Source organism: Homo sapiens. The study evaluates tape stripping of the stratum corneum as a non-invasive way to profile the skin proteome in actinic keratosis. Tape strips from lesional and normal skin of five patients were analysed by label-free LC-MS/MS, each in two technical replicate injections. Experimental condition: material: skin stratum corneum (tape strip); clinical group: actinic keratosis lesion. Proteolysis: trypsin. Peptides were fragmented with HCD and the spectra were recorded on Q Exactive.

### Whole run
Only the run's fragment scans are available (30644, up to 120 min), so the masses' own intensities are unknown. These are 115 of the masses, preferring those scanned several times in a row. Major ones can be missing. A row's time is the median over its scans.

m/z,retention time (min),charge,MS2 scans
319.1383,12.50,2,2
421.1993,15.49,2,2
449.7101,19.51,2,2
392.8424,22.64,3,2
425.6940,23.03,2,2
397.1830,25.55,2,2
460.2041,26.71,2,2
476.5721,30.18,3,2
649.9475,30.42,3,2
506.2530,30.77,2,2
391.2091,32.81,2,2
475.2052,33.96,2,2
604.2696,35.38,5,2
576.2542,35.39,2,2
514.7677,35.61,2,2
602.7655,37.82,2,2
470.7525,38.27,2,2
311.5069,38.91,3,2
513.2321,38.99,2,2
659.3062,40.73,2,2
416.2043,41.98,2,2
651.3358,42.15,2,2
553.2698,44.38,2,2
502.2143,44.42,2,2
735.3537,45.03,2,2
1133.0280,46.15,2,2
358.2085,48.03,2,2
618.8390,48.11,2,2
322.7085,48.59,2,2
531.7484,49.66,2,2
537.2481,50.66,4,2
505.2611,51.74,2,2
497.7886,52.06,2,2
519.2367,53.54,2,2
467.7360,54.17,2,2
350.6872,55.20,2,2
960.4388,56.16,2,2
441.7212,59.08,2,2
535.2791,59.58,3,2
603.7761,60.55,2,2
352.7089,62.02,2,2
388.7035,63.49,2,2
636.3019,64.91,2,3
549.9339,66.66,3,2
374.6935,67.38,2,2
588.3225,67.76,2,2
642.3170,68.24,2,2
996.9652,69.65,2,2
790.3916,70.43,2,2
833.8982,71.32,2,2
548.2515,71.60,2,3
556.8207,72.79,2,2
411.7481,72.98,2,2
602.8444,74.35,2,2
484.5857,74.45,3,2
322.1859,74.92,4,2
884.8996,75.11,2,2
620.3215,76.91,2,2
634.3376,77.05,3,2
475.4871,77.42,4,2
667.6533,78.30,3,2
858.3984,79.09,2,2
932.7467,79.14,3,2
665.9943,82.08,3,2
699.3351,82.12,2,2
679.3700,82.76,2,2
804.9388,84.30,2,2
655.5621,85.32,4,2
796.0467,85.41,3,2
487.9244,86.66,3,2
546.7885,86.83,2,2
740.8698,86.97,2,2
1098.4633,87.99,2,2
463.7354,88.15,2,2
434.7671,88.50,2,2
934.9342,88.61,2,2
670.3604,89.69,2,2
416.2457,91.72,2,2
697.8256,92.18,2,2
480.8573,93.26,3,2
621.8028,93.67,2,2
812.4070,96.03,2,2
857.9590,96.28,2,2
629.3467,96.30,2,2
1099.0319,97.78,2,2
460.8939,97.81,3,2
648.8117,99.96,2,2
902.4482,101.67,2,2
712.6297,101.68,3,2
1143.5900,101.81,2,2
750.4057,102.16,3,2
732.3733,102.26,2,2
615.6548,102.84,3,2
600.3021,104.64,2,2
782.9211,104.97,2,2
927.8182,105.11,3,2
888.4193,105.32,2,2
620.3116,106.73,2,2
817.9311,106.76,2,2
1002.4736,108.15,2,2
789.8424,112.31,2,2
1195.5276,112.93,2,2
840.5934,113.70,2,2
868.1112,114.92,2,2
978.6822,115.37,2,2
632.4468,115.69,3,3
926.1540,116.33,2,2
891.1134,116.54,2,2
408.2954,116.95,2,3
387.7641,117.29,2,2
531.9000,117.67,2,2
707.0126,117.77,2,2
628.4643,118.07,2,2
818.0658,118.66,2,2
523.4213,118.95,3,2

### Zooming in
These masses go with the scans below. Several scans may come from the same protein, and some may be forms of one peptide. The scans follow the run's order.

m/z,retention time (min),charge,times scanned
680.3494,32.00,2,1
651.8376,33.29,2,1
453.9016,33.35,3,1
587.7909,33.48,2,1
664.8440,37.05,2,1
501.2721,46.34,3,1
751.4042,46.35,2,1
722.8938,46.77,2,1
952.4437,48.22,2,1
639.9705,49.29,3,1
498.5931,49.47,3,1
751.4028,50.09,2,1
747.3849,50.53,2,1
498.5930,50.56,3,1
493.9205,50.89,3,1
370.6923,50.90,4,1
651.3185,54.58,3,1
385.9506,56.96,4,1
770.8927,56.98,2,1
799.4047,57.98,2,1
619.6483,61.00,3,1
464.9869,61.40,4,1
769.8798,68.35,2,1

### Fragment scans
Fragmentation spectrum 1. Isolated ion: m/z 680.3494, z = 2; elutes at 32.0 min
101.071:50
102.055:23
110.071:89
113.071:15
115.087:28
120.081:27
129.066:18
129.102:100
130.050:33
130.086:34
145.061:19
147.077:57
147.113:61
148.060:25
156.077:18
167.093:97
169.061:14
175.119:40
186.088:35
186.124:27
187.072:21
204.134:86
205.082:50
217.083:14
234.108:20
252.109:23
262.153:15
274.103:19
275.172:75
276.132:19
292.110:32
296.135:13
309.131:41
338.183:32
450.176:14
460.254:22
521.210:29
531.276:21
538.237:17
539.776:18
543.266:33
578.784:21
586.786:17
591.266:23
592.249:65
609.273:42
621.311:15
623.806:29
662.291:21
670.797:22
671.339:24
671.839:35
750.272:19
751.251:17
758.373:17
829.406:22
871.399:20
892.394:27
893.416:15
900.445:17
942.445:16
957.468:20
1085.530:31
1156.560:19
Sequences that fit:
1) LGQGAH[+57.0215]HAAGQAGK	60%
2) LGQGAHH[+57.0215]AAGQAGK	5%
3) something else	35%
Protein: Suprabasin (SBSN, Q6UWP8), if the peptide is right
Annotation for the first candidate: 101.071 -> immonium Q; 110.071 -> immonium H; 129.102 -> y1-H2O+; 130.086 -> y1-NH3+; 147.113 -> y1+; 186.124 -> y2-H2O+; 204.134 -> y2+; 275.172 -> y3+; 338.183 -> b4-H2O+; 460.254 -> y5+; 543.266 -> b11++; 578.784 -> b12++; 586.786 -> y12-NH3++; 621.311 -> b6+; 623.806 -> y13++; 671.339 -> parent-H2O++; 671.839 -> parent-NH3++; 758.373 -> b7+; 829.406 -> b8+; 900.445 -> b9+; 957.468 -> b10+; 1085.530 -> b11+; 1156.560 -> b12+

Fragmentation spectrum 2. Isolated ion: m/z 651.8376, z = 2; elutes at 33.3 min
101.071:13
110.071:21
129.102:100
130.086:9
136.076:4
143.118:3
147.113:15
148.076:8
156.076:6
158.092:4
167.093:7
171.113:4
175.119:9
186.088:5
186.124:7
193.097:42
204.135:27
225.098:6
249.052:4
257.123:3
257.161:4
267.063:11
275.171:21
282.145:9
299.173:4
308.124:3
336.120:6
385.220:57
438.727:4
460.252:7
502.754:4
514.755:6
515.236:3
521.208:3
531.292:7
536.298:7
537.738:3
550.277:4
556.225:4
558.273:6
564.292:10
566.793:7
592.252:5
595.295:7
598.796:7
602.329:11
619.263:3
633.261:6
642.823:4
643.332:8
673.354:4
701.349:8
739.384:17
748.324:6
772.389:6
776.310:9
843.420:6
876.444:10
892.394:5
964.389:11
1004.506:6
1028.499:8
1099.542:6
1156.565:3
Sequences that fit:
1) LGQGAHHAAGQAGK	99%
Protein: Suprabasin (SBSN, Q6UWP8)
Annotation: 101.071 -> immonium Q; 110.071 -> immonium H; 129.102 -> y1-H2O+; 130.086 -> y1-NH3+; 143.118 -> a2+; 147.113 -> y1+; 158.092 -> internal-GQ-CO; 171.113 -> b2+; 186.088 -> internal-GQ; 186.124 -> y2-H2O+; 204.135 -> y2+; 257.123 -> internal-QGA; 257.161 -> y3-H2O+; 275.171 -> y3+; 282.145 -> b3-NH3+; 299.173 -> b3+; 385.220 -> y4-H2O+; 438.727 -> y9++; 460.252 -> y5+; 502.754 -> y11++; 514.755 -> b11++; 531.292 -> y6+; 536.298 -> a6+; 550.277 -> b12++; 558.273 -> y12-NH3++; 564.292 -> b6+; 566.793 -> y12++; 595.295 -> y13++; 602.329 -> y7+; 643.332 -> parent-NH3++; 673.354 -> a7+; 701.349 -> b7+; 739.384 -> y8+; 772.389 -> b8+; 843.420 -> b9+; 876.444 -> y9+; 1004.506 -> y11+; 1028.499 -> b11+; 1099.542 -> b12+; 1156.565 -> b13+

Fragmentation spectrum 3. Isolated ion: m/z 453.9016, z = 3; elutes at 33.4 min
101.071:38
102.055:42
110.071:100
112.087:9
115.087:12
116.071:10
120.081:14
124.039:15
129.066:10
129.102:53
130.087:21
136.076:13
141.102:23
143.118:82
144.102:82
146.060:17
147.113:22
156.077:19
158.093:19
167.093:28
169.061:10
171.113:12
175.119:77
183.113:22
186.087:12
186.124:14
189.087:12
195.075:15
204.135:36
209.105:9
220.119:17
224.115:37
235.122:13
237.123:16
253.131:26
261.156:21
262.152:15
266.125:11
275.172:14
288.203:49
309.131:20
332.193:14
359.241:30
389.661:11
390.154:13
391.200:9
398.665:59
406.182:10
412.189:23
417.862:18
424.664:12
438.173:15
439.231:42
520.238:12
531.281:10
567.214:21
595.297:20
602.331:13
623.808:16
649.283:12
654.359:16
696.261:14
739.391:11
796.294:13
Relative to scan 2, the neutral mass is about 57.02 Da heavier. The peaks in common include scan 2's b2+, y1+, y2+, y3+, y7+ and y8+. Moved by the same mass, divided by the ion's charge: scan 2's y12++ to 595.297, y13++ to 623.808.
Sequences that fit:
1) LGQGAH[+57.0215]HAAGQAGK	60%
2) LGQGAHH[+57.0215]AAGQAGK	10%
3) something else	30%
Protein: Suprabasin (SBSN, Q6UWP8), if the peptide is right
Annotation for the first candidate: 101.071 -> immonium Q; 110.071 -> immonium H; 129.102 -> y1-H2O+; 130.087 -> y1-NH3+; 143.118 -> a2+; 147.113 -> y1+; 171.113 -> b2+; 186.124 -> y2-H2O+; 204.135 -> y2+; 275.172 -> y3+; 595.297 -> y12++; 602.331 -> y7+; 623.808 -> y13++; 739.391 -> y8+

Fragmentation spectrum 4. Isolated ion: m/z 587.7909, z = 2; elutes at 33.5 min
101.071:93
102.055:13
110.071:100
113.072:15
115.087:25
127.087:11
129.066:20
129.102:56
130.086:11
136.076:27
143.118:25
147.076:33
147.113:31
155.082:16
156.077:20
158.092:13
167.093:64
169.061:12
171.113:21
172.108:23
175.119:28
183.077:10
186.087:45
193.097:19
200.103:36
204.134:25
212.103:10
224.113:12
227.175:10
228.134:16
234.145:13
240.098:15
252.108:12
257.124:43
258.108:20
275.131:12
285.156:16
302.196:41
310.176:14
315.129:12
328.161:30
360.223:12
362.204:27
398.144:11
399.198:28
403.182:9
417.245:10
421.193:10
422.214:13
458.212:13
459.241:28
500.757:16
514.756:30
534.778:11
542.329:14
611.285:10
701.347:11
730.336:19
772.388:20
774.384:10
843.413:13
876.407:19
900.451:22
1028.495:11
Compared with scan 2, the neutral mass is about 128.09 Da lighter. The peaks in common include that scan's b2+, b7+, b8+, b9+, b11+ and b11++. Shifted by that mass: scan 2's y3+ to 147.076 (y2+ here), y8+ to 611.285 (y7+ here), y11+ to 876.407 (y10+ here).
Sequences that fit:
1) LGQGAHHAAGQAG	99%
Protein: Suprabasin (SBSN, Q6UWP8)
Annotation: 101.071 -> immonium Q; 110.071 -> immonium H; 129.066 -> y2-H2O+; 143.118 -> a2+; 147.076 -> y2+; 171.113 -> b2+; 200.103 -> internal-AAG; 257.124 -> y3-H2O+; 258.108 -> y3-NH3+; 275.131 -> y3+; 315.129 -> y4-NH3+; 328.161 -> internal-AAGQ; 403.182 -> internal-GAHH; 422.214 -> b9++; 514.756 -> b11++; 611.285 -> y7+; 701.347 -> b7+; 772.388 -> b8+; 843.413 -> b9+; 876.407 -> y10+; 900.451 -> b10+; 1028.495 -> b11+

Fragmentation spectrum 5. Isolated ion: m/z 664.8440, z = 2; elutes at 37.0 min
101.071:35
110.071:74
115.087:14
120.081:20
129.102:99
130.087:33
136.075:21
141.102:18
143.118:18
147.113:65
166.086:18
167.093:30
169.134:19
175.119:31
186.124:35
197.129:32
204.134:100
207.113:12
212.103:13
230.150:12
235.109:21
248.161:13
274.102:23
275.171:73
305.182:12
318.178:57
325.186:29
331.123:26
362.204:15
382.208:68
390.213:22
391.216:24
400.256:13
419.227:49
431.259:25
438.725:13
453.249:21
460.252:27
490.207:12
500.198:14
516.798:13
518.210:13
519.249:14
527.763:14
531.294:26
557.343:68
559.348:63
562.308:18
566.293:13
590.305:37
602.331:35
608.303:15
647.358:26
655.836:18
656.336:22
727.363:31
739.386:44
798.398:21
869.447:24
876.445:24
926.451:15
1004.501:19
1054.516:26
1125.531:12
Compared with scan 2, the neutral mass is about 26.01 Da heavier. The peaks in common include scan 2's y3+, y5+, y6+, y7+, y8+, y9+, y9++ and y11+. Moved by the same mass: that scan's b2+ to 197.129, b3+ to 325.186, b6+ to 590.305, b7+ to 727.363, b8+ to 798.398.
Sequences that fit:
1) [+26.0157]-LGQGAHHAAGQAGK	85%
2) something else	15%
Protein: Suprabasin (SBSN, Q6UWP8)
Annotation: 101.071 -> immonium Q; 110.071 -> immonium H; 129.102 -> y1-H2O+; 130.087 -> y1-NH3+; 147.113 -> y1+; 169.134 -> a2+; 186.124 -> y2-H2O+; 197.129 -> b2+; 204.134 -> y2+; 275.171 -> y3+; 325.186 -> b3+; 382.208 -> b4+; 438.725 -> y9++; 453.249 -> b5+; 460.252 -> y5+; 519.249 -> b11-NH3++; 527.763 -> b11++; 531.294 -> y6+; 562.308 -> a6+; 590.305 -> b6+; 602.331 -> y7+; 655.836 -> parent-H2O++; 656.336 -> parent-NH3++; 727.363 -> b7+; 739.386 -> y8+; 798.398 -> b8+; 869.447 -> b9+; 876.445 -> y9+; 926.451 -> b10+; 1004.501 -> y11+; 1054.516 -> b11+

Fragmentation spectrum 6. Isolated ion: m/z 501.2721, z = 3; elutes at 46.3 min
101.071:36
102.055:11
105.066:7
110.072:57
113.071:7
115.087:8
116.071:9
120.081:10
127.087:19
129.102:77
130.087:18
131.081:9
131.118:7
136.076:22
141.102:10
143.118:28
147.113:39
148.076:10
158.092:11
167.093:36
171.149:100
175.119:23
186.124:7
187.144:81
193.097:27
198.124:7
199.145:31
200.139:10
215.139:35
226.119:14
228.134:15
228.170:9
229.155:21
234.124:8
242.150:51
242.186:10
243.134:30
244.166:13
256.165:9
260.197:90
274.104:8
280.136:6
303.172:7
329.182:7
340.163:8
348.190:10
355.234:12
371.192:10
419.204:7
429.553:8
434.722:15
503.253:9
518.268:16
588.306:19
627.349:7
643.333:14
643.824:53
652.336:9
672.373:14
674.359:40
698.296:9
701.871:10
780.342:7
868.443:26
Sequences that fit:
1) VVQGLHH[+57.0215]GVSQAGR	75%
2) something else	25%
Protein: Suprabasin (SBSN, Q6UWP8), if the peptide is right
Annotation: 101.071 -> immonium Q; 110.072 -> immonium H; 158.092 -> y1-NH3+; 171.149 -> a2+; 175.119 -> y1+; 199.145 -> b2+; 434.722 -> y8++; 503.253 -> y9++; 518.268 -> y5+; 588.306 -> y11++; 643.333 -> y12-H2O++; 643.824 -> y12-NH3++; 652.336 -> y12++; 674.359 -> y7+; 701.871 -> y13++; 868.443 -> y8+

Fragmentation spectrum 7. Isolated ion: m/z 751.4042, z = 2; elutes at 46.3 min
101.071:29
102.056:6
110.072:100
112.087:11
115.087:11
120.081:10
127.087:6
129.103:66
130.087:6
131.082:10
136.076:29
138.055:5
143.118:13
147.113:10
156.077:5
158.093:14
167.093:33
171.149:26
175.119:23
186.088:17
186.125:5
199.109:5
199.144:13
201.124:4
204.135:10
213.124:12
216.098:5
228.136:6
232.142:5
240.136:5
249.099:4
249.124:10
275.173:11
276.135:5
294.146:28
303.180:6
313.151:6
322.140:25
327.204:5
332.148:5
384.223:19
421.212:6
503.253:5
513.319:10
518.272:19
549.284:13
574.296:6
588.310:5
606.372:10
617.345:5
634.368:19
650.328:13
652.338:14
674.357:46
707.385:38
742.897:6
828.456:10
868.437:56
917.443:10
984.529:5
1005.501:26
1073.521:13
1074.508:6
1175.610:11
Sequences that fit:
1) VVQGLHH[+57.0215]GVSQAGR	75%
2) something else	25%
Protein: Suprabasin (SBSN, Q6UWP8), if the peptide is right
Annotation: 101.071 -> immonium Q; 110.072 -> immonium H; 112.087 -> immonium R-NH3; 158.093 -> y1-NH3+; 171.149 -> a2+; 175.119 -> y1+; 186.088 -> internal-QG; 199.144 -> b2+; 216.098 -> internal-SQ; 228.136 -> internal-VQ; 232.142 -> y2+; 303.180 -> y3+; 327.204 -> b3+; 332.148 -> internal-HH[+57.0215]; 384.223 -> b4+; 503.253 -> y9++; 518.272 -> y5+; 588.310 -> y11++; 606.372 -> a6+; 617.345 -> y6+; 634.368 -> b6+; 652.338 -> y12++; 674.357 -> y7+; 742.897 -> parent-NH3++; 828.456 -> b7+; 868.437 -> y8+; 984.529 -> b9+; 1005.501 -> y9+; 1175.610 -> y11+

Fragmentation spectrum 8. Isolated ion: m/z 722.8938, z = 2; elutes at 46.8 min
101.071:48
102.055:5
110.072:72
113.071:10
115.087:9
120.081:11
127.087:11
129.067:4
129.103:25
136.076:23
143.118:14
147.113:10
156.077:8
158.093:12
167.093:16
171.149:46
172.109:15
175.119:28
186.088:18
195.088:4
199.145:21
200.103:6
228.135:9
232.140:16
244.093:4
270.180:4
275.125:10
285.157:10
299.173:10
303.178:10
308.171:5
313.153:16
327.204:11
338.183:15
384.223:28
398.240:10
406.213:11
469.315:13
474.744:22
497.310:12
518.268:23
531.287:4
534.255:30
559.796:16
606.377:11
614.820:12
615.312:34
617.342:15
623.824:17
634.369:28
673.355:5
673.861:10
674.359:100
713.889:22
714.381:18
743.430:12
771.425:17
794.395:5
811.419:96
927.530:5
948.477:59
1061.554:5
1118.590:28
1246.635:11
Sequences that fit:
1) VVQGLHHGVSQAGR	99%
Protein: Suprabasin (SBSN, Q6UWP8)
Annotation: 101.071 -> immonium Q; 110.072 -> immonium H; 129.067 -> internal-AG; 158.093 -> y1-NH3+; 167.093 -> internal-HG-CO; 171.149 -> a2+; 172.109 -> internal-QA-CO; 175.119 -> y1+; 186.088 -> internal-QG; 195.088 -> internal-HG; 199.145 -> b2+; 200.103 -> internal-QA; 228.135 -> internal-VQ; 232.140 -> y2+; 275.125 -> internal-HH; 285.157 -> internal-VQG; 299.173 -> internal-QGL; 303.178 -> y3+; 308.171 -> internal-GLH; 327.204 -> b3+; 384.223 -> b4+; 398.240 -> internal-VQGL; 406.213 -> y8++; 469.315 -> a5+; 474.744 -> y9++; 497.310 -> b5+; 518.268 -> y5+; 531.287 -> y10++; 559.796 -> y11++; 606.377 -> a6+; 614.820 -> y12-H2O++; 615.312 -> y12-NH3++; 617.342 -> y6+; 623.824 -> y12++; 634.369 -> b6+; 673.355 -> y13++; 674.359 -> y7+; 713.889 -> parent-H2O++; 714.381 -> parent-NH3++; 743.430 -> a7+; 771.425 -> b7+; 794.395 -> y8-NH3+; 811.419 -> y8+; 927.530 -> b9+; 948.477 -> y9+; 1061.554 -> y10+; 1118.590 -> y11+; 1246.635 -> y12+

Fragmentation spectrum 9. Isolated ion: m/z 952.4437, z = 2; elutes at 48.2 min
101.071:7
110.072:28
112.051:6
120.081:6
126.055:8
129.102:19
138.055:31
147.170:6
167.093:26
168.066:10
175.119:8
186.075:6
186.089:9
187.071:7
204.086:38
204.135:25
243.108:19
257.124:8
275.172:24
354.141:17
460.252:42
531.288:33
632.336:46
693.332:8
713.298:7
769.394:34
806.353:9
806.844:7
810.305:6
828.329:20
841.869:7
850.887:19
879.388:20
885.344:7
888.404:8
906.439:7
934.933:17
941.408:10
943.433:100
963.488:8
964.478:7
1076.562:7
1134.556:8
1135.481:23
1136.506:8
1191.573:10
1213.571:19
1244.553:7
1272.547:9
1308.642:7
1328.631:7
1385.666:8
Sequences that fit:
1) [+43.0058]-EAGQFGHDIHHTAGQAGK	80%
2) something else	20%
Protein: Suprabasin (SBSN, Q6UWP8), if the peptide is right
Annotation: 101.071 -> immonium Q; 110.072 -> immonium H; 120.081 -> immonium F; 129.102 -> y1-H2O+; 186.089 -> internal-GQ; 204.135 -> y2+; 257.124 -> internal-AGQ; 275.172 -> y3+; 460.252 -> y5+; 531.288 -> y6+; 632.336 -> y7+; 769.394 -> y8+; 806.353 -> b15-H2O++; 806.844 -> b15-NH3++; 841.869 -> b16-H2O++; 850.887 -> b16++; 879.388 -> b17++; 885.344 -> b8+; 906.439 -> y9+; 943.433 -> parent-H2O++; 1134.556 -> y11+; 1135.481 -> b10+; 1244.553 -> a11+; 1272.547 -> b11+; 1328.631 -> y13+

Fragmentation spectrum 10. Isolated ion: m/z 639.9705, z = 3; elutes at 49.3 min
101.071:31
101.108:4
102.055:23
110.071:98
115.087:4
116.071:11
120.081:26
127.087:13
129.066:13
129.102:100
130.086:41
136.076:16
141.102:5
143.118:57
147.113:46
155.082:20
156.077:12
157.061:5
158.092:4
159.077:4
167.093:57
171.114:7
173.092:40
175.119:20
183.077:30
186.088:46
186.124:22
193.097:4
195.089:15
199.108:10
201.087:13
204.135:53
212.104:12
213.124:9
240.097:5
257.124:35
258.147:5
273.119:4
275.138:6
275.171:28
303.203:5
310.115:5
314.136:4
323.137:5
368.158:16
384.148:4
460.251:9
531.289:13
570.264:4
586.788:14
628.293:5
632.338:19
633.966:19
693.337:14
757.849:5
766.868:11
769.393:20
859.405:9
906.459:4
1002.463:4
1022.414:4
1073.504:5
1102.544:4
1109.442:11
Sequences that fit:
1) EAGQFGH[+57.0215]DIHHTAGQAGK	55%
2) EAGQFGHDIH[+57.0215]HTAGQAGK	10%
3) EAGQFGHD[+57.0215]IHHTAGQAGK	5%
4) something else	30%
Protein: Suprabasin (SBSN, Q6UWP8), if the peptide is right
Annotation for the first candidate: 101.071 -> immonium Q; 101.108 -> immonium K; 102.055 -> a1+; 110.071 -> immonium H; 120.081 -> immonium F; 129.066 -> internal-AG; 129.102 -> y1-H2O+; 130.086 -> y1-NH3+; 147.113 -> y1+; 158.092 -> internal-GQ-CO; 173.092 -> a2+; 183.077 -> b2-H2O+; 186.088 -> internal-GQ; 186.124 -> y2-H2O+; 201.087 -> b2+; 204.135 -> y2+; 240.097 -> b3-H2O+; 257.124 -> internal-AGQ; 258.147 -> y3-NH3+; 275.171 -> y3+; 310.115 -> internal-H[+57.0215]D; 368.158 -> b4-H2O+; 460.251 -> y5+; 531.289 -> y6+; 632.338 -> y7+; 633.966 -> parent-H2O+++; 693.337 -> y13++; 766.868 -> y14++; 769.393 -> y8+; 859.405 -> y16++; 906.459 -> y9+

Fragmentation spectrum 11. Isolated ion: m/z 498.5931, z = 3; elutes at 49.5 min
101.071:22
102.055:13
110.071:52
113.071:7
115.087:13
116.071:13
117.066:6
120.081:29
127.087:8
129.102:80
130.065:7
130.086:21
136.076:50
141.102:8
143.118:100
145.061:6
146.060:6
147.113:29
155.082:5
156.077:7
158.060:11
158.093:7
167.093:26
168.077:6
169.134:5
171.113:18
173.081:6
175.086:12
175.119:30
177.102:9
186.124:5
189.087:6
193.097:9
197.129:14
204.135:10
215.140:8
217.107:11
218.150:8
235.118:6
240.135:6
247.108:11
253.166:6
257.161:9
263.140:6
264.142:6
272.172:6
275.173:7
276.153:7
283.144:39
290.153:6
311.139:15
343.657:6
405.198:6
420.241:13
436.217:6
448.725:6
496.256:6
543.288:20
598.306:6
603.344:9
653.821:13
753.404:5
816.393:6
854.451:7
Sequences that fit:
1) AVQGFHTGVH[+57.0215]QAGK	70%
2) something else	30%
Protein: Suprabasin (SBSN, Q6UWP8), if the peptide is right
Annotation: 101.071 -> immonium Q; 110.071 -> immonium H; 120.081 -> immonium F; 129.102 -> y1-H2O+; 130.086 -> y1-NH3+; 143.118 -> a2+; 147.113 -> y1+; 171.113 -> b2+; 186.124 -> y2-H2O+; 204.135 -> y2+; 257.161 -> y3-H2O+; 275.173 -> y3+; 496.256 -> y9++; 598.306 -> y11++; 653.821 -> y12-NH3++; 753.404 -> y7+; 854.451 -> y8+

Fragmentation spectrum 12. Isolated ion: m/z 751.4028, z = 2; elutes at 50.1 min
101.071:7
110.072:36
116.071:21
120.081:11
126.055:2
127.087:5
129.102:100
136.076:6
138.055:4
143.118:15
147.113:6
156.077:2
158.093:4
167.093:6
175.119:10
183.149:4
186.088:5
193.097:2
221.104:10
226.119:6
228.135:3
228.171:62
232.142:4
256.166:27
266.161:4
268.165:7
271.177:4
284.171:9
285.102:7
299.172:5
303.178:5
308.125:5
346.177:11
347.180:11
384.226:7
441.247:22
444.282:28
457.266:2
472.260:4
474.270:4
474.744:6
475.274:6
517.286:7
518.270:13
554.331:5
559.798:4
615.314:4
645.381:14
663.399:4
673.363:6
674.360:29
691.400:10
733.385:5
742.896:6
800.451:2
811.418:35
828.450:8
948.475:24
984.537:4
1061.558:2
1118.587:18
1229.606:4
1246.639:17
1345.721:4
Against scan 8, the neutral mass is about 57.02 Da heavier. Recurring here: scan 8's y8+, y9+, y9++, y10+, y11+, y11++, y12+ and y13++. Moved by the same mass: scan 8's b2+ to 256.166, b3+ to 384.226, b4+ to 441.247, b5+ to 554.331, b6+ to 691.400.
Sequences that fit:
1) [+57.0215]-VVQGLHHGVSQAGR	85%
2) something else	15%
Protein: Suprabasin (SBSN, Q6UWP8)
Annotation: 101.071 -> immonium Q; 110.072 -> immonium H; 129.102 -> a1+; 158.093 -> y1-NH3+; 175.119 -> y1+; 186.088 -> internal-QG; 228.135 -> internal-VQ; 228.171 -> a2+; 232.142 -> y2+; 256.166 -> b2+; 299.172 -> internal-QGL; 303.178 -> y3+; 384.226 -> b3+; 441.247 -> b4+; 474.744 -> y9++; 518.270 -> y5+; 554.331 -> b5+; 559.798 -> y11++; 615.314 -> y12-NH3++; 663.399 -> a6+; 673.363 -> y13++; 674.360 -> y7+; 691.400 -> b6+; 742.896 -> parent-NH3++; 800.451 -> a7+; 811.418 -> y8+; 828.450 -> b7+; 948.475 -> y9+; 984.537 -> b9+; 1061.558 -> y10+; 1118.587 -> y11+; 1229.606 -> y12-NH3+; 1246.639 -> y12+; 1345.721 -> y13+

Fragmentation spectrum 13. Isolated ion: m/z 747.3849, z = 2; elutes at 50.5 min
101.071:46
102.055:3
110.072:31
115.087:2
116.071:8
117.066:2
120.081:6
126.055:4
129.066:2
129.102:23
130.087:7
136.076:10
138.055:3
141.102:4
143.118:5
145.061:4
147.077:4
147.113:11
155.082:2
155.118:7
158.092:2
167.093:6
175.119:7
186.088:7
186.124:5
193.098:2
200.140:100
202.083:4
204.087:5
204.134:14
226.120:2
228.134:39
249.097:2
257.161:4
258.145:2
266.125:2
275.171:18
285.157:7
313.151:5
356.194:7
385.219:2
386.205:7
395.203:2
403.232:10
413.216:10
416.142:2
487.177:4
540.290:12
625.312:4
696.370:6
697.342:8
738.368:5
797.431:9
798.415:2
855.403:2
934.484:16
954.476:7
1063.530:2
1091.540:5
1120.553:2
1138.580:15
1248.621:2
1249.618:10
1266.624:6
Sequences that fit:
1) [+57.0215]-AVQGFHTGVHQAGK	80%
2) something else	20%
Protein: Suprabasin (SBSN, Q6UWP8), if the peptide is right
Annotation: 101.071 -> a1+; 110.072 -> immonium H; 120.081 -> immonium F; 129.066 -> b1+; 129.102 -> y1-H2O+; 130.087 -> y1-NH3+; 147.113 -> y1+; 158.092 -> internal-QG-CO; 186.088 -> internal-QG; 186.124 -> y2-H2O+; 200.140 -> a2+; 204.134 -> y2+; 228.134 -> b2+; 257.161 -> y3-H2O+; 258.145 -> y3-NH3+; 266.125 -> internal-HQ; 275.171 -> y3+; 285.157 -> internal-VQG; 356.194 -> b3+; 385.219 -> y4-H2O+; 386.205 -> y4-NH3+; 395.203 -> b4-H2O+; 403.232 -> y4+; 413.216 -> b4+; 540.290 -> y5+; 625.312 -> y12-NH3++; 696.370 -> y7+; 697.342 -> b6+; 738.368 -> parent-H2O++; 797.431 -> y8+; 855.403 -> b8+; 934.484 -> y9+; 954.476 -> b9+; 1063.530 -> y10-H2O+; 1091.540 -> b10+; 1120.553 -> y11-H2O+; 1138.580 -> y11+; 1248.621 -> y12-H2O+; 1249.618 -> y12-NH3+; 1266.624 -> y12+

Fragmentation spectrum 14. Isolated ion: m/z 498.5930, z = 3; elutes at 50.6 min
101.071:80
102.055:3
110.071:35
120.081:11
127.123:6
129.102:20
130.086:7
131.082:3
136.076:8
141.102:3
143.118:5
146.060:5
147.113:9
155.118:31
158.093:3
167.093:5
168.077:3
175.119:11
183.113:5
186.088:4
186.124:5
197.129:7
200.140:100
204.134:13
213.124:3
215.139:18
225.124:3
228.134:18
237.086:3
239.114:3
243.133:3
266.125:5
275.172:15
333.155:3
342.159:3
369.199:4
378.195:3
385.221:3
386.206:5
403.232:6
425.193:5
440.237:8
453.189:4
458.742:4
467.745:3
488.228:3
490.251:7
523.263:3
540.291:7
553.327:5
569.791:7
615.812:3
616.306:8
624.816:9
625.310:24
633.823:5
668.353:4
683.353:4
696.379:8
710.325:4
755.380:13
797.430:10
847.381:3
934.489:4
Sequences that fit:
1) [+57.0215]-AVQGFHTGVHQAGK	85%
2) something else	15%
Protein: Suprabasin (SBSN, Q6UWP8)
Annotation: 101.071 -> a1+; 110.071 -> immonium H; 120.081 -> immonium F; 129.102 -> y1-H2O+; 130.086 -> y1-NH3+; 147.113 -> y1+; 158.093 -> internal-QG-CO; 186.088 -> internal-QG; 186.124 -> y2-H2O+; 200.140 -> a2+; 204.134 -> y2+; 228.134 -> b2+; 239.114 -> internal-HT; 266.125 -> internal-HQ; 275.172 -> y3+; 333.155 -> internal-QGF; 342.159 -> internal-GFH; 385.221 -> y4-H2O+; 386.206 -> y4-NH3+; 403.232 -> y4+; 458.742 -> y9-H2O++; 467.745 -> y9++; 523.263 -> y5-NH3+; 540.291 -> y5+; 569.791 -> y11++; 624.816 -> y12-H2O++; 625.310 -> y12-NH3++; 633.823 -> y12++; 683.353 -> y13++; 696.379 -> y7+; 797.430 -> y8+; 934.489 -> y9+

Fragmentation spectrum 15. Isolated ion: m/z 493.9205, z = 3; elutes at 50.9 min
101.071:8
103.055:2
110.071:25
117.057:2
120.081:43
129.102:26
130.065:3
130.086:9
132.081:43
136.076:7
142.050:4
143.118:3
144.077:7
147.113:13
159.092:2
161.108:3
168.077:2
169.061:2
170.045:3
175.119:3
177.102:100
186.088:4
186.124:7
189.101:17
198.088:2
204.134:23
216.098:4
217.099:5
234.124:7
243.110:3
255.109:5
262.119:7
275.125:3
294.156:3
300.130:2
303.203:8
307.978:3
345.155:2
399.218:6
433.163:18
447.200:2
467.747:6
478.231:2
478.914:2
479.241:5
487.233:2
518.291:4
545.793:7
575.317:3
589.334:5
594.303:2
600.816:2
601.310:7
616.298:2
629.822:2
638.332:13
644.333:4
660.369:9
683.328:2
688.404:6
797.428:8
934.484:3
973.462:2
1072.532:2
Sequences that fit:
1) [+57.0215]-FGQGVHHAASQVGK	85%
2) something else	15%
Protein: Suprabasin (SBSN, Q6UWP8)
Annotation: 101.071 -> immonium Q; 110.071 -> immonium H; 120.081 -> immonium F; 129.102 -> y1-H2O+; 130.086 -> y1-NH3+; 147.113 -> y1+; 177.102 -> a1+; 186.088 -> internal-GQ; 186.124 -> y2-H2O+; 198.088 -> internal-SQ-H2O; 204.134 -> y2+; 216.098 -> internal-SQ; 234.124 -> a2+; 243.110 -> internal-GQG; 262.119 -> b2+; 275.125 -> internal-HH; 294.156 -> internal-GVH; 303.203 -> y3+; 399.218 -> y8++; 447.200 -> b4+; 467.747 -> y9++; 518.291 -> y5+; 545.793 -> y11++; 589.334 -> y6+; 600.816 -> y12-H2O++; 601.310 -> y12-NH3++; 629.822 -> y13-NH3++; 638.332 -> y13++; 660.369 -> y7+; 683.328 -> b6+; 797.428 -> y8+; 934.484 -> y9+

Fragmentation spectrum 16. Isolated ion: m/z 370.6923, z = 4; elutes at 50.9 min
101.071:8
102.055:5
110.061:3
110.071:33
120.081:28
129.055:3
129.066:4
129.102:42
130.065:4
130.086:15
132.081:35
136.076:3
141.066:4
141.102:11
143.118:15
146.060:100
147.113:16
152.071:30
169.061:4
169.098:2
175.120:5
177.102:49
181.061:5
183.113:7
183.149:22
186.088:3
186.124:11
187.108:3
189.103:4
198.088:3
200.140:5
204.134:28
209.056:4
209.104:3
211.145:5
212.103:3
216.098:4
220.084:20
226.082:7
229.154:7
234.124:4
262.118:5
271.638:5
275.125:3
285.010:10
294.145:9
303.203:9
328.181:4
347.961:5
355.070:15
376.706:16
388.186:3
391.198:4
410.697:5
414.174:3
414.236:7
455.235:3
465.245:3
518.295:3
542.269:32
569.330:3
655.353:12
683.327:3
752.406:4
The same neutral mass as scan 15, in a different charge state and at about the same time. The peaks in common include that scan's b2+, b6+, y1+, y2+, y3+ and y5+.
Sequences that fit:
1) [+57.0215]-FGQGVHHAASQVGK	70%
2) something else	30%
Protein: Suprabasin (SBSN, Q6UWP8), if the peptide is right
Annotation: 101.071 -> immonium Q; 110.071 -> immonium H; 120.081 -> immonium F; 129.102 -> y1-H2O+; 130.086 -> y1-NH3+; 147.113 -> y1+; 177.102 -> a1+; 186.124 -> y2-H2O+; 187.108 -> y2-NH3+; 204.134 -> y2+; 234.124 -> a2+; 262.118 -> b2+; 303.203 -> y3+; 410.697 -> b7++; 414.236 -> y4-NH3+; 518.295 -> y5+; 683.327 -> b6+

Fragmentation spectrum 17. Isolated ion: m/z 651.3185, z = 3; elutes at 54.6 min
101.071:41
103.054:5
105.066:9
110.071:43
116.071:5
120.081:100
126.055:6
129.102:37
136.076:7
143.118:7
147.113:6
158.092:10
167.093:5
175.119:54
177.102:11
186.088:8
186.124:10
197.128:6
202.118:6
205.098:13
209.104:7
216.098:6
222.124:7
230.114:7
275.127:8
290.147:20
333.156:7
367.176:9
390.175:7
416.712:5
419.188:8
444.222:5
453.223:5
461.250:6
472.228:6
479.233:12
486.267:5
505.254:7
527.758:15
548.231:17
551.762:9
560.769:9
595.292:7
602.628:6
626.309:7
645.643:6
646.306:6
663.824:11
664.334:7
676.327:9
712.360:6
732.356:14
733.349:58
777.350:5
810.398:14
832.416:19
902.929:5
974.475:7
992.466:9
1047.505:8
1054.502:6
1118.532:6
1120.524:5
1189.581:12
Sequences that fit:
1) FGQGVHHAASQVGKEEDR	99%
Protein: Suprabasin (SBSN, Q6UWP8)
Annotation: 101.071 -> immonium Q; 110.071 -> immonium H; 120.081 -> immonium F; 158.092 -> y1-NH3+; 175.119 -> y1+; 177.102 -> a2+; 186.088 -> internal-GQ; 186.124 -> internal-GK; 205.098 -> b2+; 209.104 -> internal-HA; 216.098 -> internal-SQ; 230.114 -> internal-AAS; 275.127 -> internal-HH; 290.147 -> y2+; 333.156 -> b3+; 367.176 -> y6++; 390.175 -> b4+; 416.712 -> y7++; 419.188 -> y3+; 444.222 -> b9-H2O++; 453.223 -> b9++; 548.231 -> y4+; 551.762 -> b11-H2O++; 560.769 -> b11++; 595.292 -> y11++; 626.309 -> b6+; 645.643 -> parent-NH3+++; 663.824 -> y12++; 676.327 -> y5+; 732.356 -> y13++; 733.349 -> y6+; 810.398 -> y15++; 832.416 -> y7+; 902.929 -> y17++; 992.466 -> b10+; 1047.505 -> y9+; 1118.532 -> y10+; 1120.524 -> b11+; 1189.581 -> y11+

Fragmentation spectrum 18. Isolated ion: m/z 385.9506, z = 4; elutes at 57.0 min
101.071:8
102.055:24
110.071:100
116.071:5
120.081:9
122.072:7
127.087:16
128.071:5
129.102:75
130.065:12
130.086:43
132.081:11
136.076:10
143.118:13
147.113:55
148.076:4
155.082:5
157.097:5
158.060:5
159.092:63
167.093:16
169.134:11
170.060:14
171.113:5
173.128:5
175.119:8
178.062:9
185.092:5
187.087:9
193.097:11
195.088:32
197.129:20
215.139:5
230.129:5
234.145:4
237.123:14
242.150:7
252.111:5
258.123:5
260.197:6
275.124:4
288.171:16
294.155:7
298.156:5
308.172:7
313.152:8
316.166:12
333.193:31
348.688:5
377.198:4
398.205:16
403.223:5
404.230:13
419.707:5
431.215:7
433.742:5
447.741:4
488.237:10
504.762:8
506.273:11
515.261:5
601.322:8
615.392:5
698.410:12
Sequences that fit:
1) LGHGVHHGVNEAWK	99%
Protein: Suprabasin (SBSN, Q6UWP8)
Annotation: 102.055 -> immonium E; 110.071 -> immonium H; 129.102 -> y1-H2O+; 130.086 -> y1-NH3+; 143.118 -> a2+; 147.113 -> y1+; 157.097 -> internal-GV; 159.092 -> immonium W; 167.093 -> internal-GH-CO; 171.113 -> b2+; 195.088 -> internal-GH; 230.129 -> internal-AW-CO; 252.111 -> internal-GHG; 258.123 -> internal-AW; 275.124 -> internal-HH; 294.155 -> internal-HGV; 308.172 -> b3+; 316.166 -> y2-NH3+; 333.193 -> y2+; 398.205 -> b8++; 404.230 -> y3+; 431.215 -> internal-HGVH; 447.741 -> b9++; 504.762 -> b10++; 515.261 -> y4-H2O+; 601.322 -> b6+

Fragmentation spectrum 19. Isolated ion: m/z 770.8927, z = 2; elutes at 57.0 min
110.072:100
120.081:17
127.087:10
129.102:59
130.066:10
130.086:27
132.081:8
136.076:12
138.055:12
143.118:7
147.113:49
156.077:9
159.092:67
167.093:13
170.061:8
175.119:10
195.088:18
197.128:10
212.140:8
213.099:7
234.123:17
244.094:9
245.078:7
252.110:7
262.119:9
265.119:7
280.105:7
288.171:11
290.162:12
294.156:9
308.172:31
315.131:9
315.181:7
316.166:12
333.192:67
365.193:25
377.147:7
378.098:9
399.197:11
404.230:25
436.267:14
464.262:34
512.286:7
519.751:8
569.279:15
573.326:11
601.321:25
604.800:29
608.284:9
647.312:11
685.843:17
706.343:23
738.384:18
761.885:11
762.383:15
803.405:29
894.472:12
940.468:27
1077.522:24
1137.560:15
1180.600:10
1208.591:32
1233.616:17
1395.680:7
Same neutral mass as scan 18, in a different charge state and at about the same time. Recurring here: that scan's b3+, b6+, y1+, y2+ and y3+.
Sequences that fit:
1) LGHGVHHGVNEAWK	99%
Protein: Suprabasin (SBSN, Q6UWP8)
Annotation: 110.072 -> immonium H; 129.102 -> y1-H2O+; 130.086 -> y1-NH3+; 143.118 -> a2+; 147.113 -> y1+; 159.092 -> immonium W; 167.093 -> internal-GH-CO; 195.088 -> internal-GH; 244.094 -> internal-NE; 252.110 -> internal-GHG; 290.162 -> b3-H2O+; 294.156 -> internal-HGV; 308.172 -> b3+; 315.131 -> internal-NEA; 315.181 -> y2-H2O+; 316.166 -> y2-NH3+; 333.192 -> y2+; 365.193 -> b4+; 404.230 -> y3+; 436.267 -> a5+; 464.262 -> b5+; 569.279 -> b11++; 573.326 -> a6+; 601.321 -> b6+; 604.800 -> b12++; 647.312 -> y5+; 685.843 -> y12++; 738.384 -> b7+; 761.885 -> parent-H2O++; 762.383 -> parent-NH3++; 803.405 -> y7+; 894.472 -> b9+; 940.468 -> y8+; 1077.522 -> y9+; 1137.560 -> b11+; 1180.600 -> a12+; 1208.591 -> b12+; 1233.616 -> y11+

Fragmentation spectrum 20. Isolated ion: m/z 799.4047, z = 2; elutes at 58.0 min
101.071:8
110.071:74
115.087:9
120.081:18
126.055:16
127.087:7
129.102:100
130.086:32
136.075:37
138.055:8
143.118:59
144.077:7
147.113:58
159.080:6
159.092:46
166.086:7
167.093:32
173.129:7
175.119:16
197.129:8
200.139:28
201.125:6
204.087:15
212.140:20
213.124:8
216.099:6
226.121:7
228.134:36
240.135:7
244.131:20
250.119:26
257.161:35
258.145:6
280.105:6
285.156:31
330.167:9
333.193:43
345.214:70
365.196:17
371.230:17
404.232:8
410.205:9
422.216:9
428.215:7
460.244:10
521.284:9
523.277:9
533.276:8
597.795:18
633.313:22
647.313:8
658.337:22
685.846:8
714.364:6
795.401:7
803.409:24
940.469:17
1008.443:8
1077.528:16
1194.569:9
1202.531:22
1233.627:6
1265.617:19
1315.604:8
Against scan 18, the neutral mass is about 57.02 Da heavier. The peaks in common include scan 18's y1+, y2+ and y3+. Shifted by that mass: scan 18's b2+ to 228.134, b3+ to 365.196, b6+ to 658.337.
Sequences that fit:
1) [+57.0215]-LGHGVHHGVNEAWK	80%
2) something else	20%
Protein: Suprabasin (SBSN, Q6UWP8), if the peptide is right
Annotation: 110.071 -> immonium H; 129.102 -> y1-H2O+; 130.086 -> y1-NH3+; 143.118 -> a1+; 147.113 -> y1+; 159.092 -> immonium W; 200.139 -> a2+; 228.134 -> b2+; 333.193 -> y2+; 365.196 -> b3+; 404.232 -> y3+; 422.216 -> b4+; 521.284 -> b5+; 533.276 -> y4+; 597.795 -> b11++; 633.313 -> b12++; 647.313 -> y5+; 658.337 -> b6+; 685.846 -> y12++; 714.364 -> y13++; 795.401 -> b7+; 803.409 -> y7+; 940.469 -> y8+; 1077.528 -> y9+; 1194.569 -> b11+; 1233.627 -> y11+; 1265.617 -> b12+

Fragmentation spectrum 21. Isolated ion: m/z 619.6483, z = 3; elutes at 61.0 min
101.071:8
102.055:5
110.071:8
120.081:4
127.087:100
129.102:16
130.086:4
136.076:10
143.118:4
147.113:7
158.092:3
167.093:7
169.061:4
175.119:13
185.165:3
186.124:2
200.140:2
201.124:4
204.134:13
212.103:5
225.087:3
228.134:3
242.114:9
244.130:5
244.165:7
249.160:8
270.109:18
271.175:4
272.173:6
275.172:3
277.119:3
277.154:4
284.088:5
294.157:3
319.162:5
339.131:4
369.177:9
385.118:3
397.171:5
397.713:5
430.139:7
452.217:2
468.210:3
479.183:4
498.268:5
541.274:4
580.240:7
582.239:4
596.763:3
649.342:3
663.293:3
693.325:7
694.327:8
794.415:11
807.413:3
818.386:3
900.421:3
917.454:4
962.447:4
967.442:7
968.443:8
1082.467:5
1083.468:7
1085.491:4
Sequences that fit:
1) EGDIAVH[+57.0215]GVQPGVHEAGK	40%
2) something else	60%
Protein: Suprabasin (SBSN, Q6UWP8), if the peptide is right
Annotation: 101.071 -> immonium Q; 102.055 -> a1+; 110.071 -> immonium H; 129.102 -> y1-H2O+; 130.086 -> y1-NH3+; 147.113 -> y1+; 169.061 -> b2-H2O+; 186.124 -> y2-H2O+; 204.134 -> y2+; 275.172 -> y3+; 284.088 -> b3-H2O+; 397.171 -> b4-H2O+; 397.713 -> y8++; 468.210 -> b5-H2O+; 541.274 -> y5+; 794.415 -> y8+; 818.386 -> b8-H2O+; 917.454 -> b9-H2O+

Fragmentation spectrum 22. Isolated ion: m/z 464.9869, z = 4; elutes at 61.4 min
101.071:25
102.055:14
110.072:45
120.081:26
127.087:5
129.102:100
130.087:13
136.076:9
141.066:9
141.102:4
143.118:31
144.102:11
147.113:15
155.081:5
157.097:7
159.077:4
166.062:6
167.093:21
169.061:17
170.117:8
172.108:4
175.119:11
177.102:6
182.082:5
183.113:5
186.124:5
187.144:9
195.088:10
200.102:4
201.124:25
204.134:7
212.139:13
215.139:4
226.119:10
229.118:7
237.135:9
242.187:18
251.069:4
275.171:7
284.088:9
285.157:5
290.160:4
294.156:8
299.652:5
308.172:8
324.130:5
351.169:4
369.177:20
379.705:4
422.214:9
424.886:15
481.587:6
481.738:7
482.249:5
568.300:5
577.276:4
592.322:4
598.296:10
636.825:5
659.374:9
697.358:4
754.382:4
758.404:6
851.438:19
Sequences that fit:
1) EGDIAVHGVQPGVH[+57.0215]EAGK	60%
2) EGDIAVHGVQPGVHE[+57.0215]AGK	10%
3) something else	30%
Protein: Suprabasin (SBSN, Q6UWP8), if the peptide is right
Annotation for the first candidate: 101.071 -> immonium Q; 102.055 -> a1+; 110.072 -> immonium H; 129.102 -> y1-H2O+; 130.087 -> y1-NH3+; 147.113 -> y1+; 159.077 -> a2+; 169.061 -> b2-H2O+; 186.124 -> y2-H2O+; 200.102 -> y5+++; 204.134 -> y2+; 275.171 -> y3+; 284.088 -> b3-H2O+; 285.157 -> internal-GVQ; 294.156 -> internal-VHG; 299.652 -> y5++; 308.172 -> internal-AVH; 369.177 -> y7-NH3++; 422.214 -> internal-HGVQ; 424.886 -> y12+++; 481.587 -> y14+++; 481.738 -> y9-NH3++; 568.300 -> y11++; 577.276 -> internal-PGVH[+57.0215]E; 598.296 -> y5+; 636.825 -> y12++; 697.358 -> y6+; 754.382 -> y7+; 851.438 -> y8+

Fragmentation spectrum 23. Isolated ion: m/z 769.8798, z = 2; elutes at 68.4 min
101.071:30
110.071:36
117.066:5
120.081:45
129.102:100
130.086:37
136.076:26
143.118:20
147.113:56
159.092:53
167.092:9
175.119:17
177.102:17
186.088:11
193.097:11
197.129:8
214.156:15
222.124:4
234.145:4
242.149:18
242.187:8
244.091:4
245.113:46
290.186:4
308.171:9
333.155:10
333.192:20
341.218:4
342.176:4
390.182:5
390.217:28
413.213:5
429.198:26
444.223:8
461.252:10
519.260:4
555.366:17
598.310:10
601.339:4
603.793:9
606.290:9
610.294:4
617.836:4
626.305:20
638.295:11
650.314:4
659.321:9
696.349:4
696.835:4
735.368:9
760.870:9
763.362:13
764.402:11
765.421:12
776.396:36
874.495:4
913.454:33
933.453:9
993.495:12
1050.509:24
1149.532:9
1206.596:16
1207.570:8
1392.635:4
Sequences that fit:
1) FGQGVHHGLSEGWK	99%
Protein: Suprabasin (SBSN, Q6UWP8)
Annotation: 101.071 -> immonium Q; 110.071 -> immonium H; 120.081 -> immonium F; 129.102 -> y1-H2O+; 130.086 -> y1-NH3+; 147.113 -> y1+; 159.092 -> immonium W; 177.102 -> a2+; 186.088 -> internal-GQ; 308.171 -> internal-HGL; 333.155 -> b3+; 333.192 -> y2+; 342.176 -> internal-GQGV; 390.182 -> b4+; 390.217 -> y3+; 519.260 -> y4+; 598.310 -> a6+; 603.793 -> b12++; 606.290 -> y5+; 626.305 -> b6+; 659.321 -> y12-NH3++; 696.349 -> y13++; 696.835 -> b13++; 735.368 -> a7+; 760.870 -> parent-H2O++; 763.362 -> b7+; 776.396 -> y7+; 913.454 -> y8+; 933.453 -> b9+; 1050.509 -> y9+; 1149.532 -> b11+; 1206.596 -> y11+; 1392.635 -> b13+

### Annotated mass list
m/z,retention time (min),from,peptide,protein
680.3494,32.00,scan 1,LGQGAH[+57.0215]HAAGQAGK (uncertain),"SBSN, if the peptide is right"
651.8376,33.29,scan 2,LGQGAHHAAGQAGK,SBSN
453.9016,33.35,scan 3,LGQGAH[+57.0215]HAAGQAGK (uncertain),"SBSN, if the peptide is right"
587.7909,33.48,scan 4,LGQGAHHAAGQAG,SBSN
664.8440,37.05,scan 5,[+26.0157]-LGQGAHHAAGQAGK,SBSN
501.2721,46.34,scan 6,VVQGLHH[+57.0215]GVSQAGR (uncertain),"SBSN, if the peptide is right"
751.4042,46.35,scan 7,VVQGLHH[+57.0215]GVSQAGR (uncertain),"SBSN, if the peptide is right"
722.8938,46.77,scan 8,VVQGLHHGVSQAGR,SBSN
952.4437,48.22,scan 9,[+43.0058]-EAGQFGHDIHHTAGQAGK (uncertain),"SBSN, if the peptide is right"
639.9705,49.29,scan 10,EAGQFGH[+57.0215]DIHHTAGQAGK (uncertain),"SBSN, if the peptide is right"
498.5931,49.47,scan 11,AVQGFHTGVH[+57.0215]QAGK (uncertain),"SBSN, if the peptide is right"
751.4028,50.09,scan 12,[+57.0215]-VVQGLHHGVSQAGR,SBSN
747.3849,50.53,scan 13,[+57.0215]-AVQGFHTGVHQAGK (uncertain),"SBSN, if the peptide is right"
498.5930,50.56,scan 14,[+57.0215]-AVQGFHTGVHQAGK,SBSN
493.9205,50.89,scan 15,[+57.0215]-FGQGVHHAASQVGK,SBSN
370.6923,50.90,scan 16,[+57.0215]-FGQGVHHAASQVGK (uncertain),"SBSN, if the peptide is right"
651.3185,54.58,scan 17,FGQGVHHAASQVGKEEDR,SBSN
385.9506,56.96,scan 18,LGHGVHHGVNEAWK,SBSN
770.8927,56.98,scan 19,LGHGVHHGVNEAWK,SBSN
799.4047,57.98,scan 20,[+57.0215]-LGHGVHHGVNEAWK (uncertain),"SBSN, if the peptide is right"
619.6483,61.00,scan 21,EGDIAVH[+57.0215]GVQPGVHEAGK (only a guess),"SBSN, if the peptide is right"
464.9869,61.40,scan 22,EGDIAVHGVQPGVH[+57.0215]EAGK (uncertain),"SBSN, if the peptide is right"
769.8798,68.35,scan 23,FGQGVHHGLSEGWK,SBSN

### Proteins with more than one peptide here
- Scans 2, 4, 5, 8, 12, 14, 15, 17, 18, 19 and 23: 8 peptides of Suprabasin (SBSN, Q6UWP8). These scans cover residues 260-273, 368-381, 386-417, 476-489 and 512-525 of its 590 residues. Scans 1, 3, 6, 7, 9, 10, 11, 13, 16, 20, 21 and 22 may belong here too.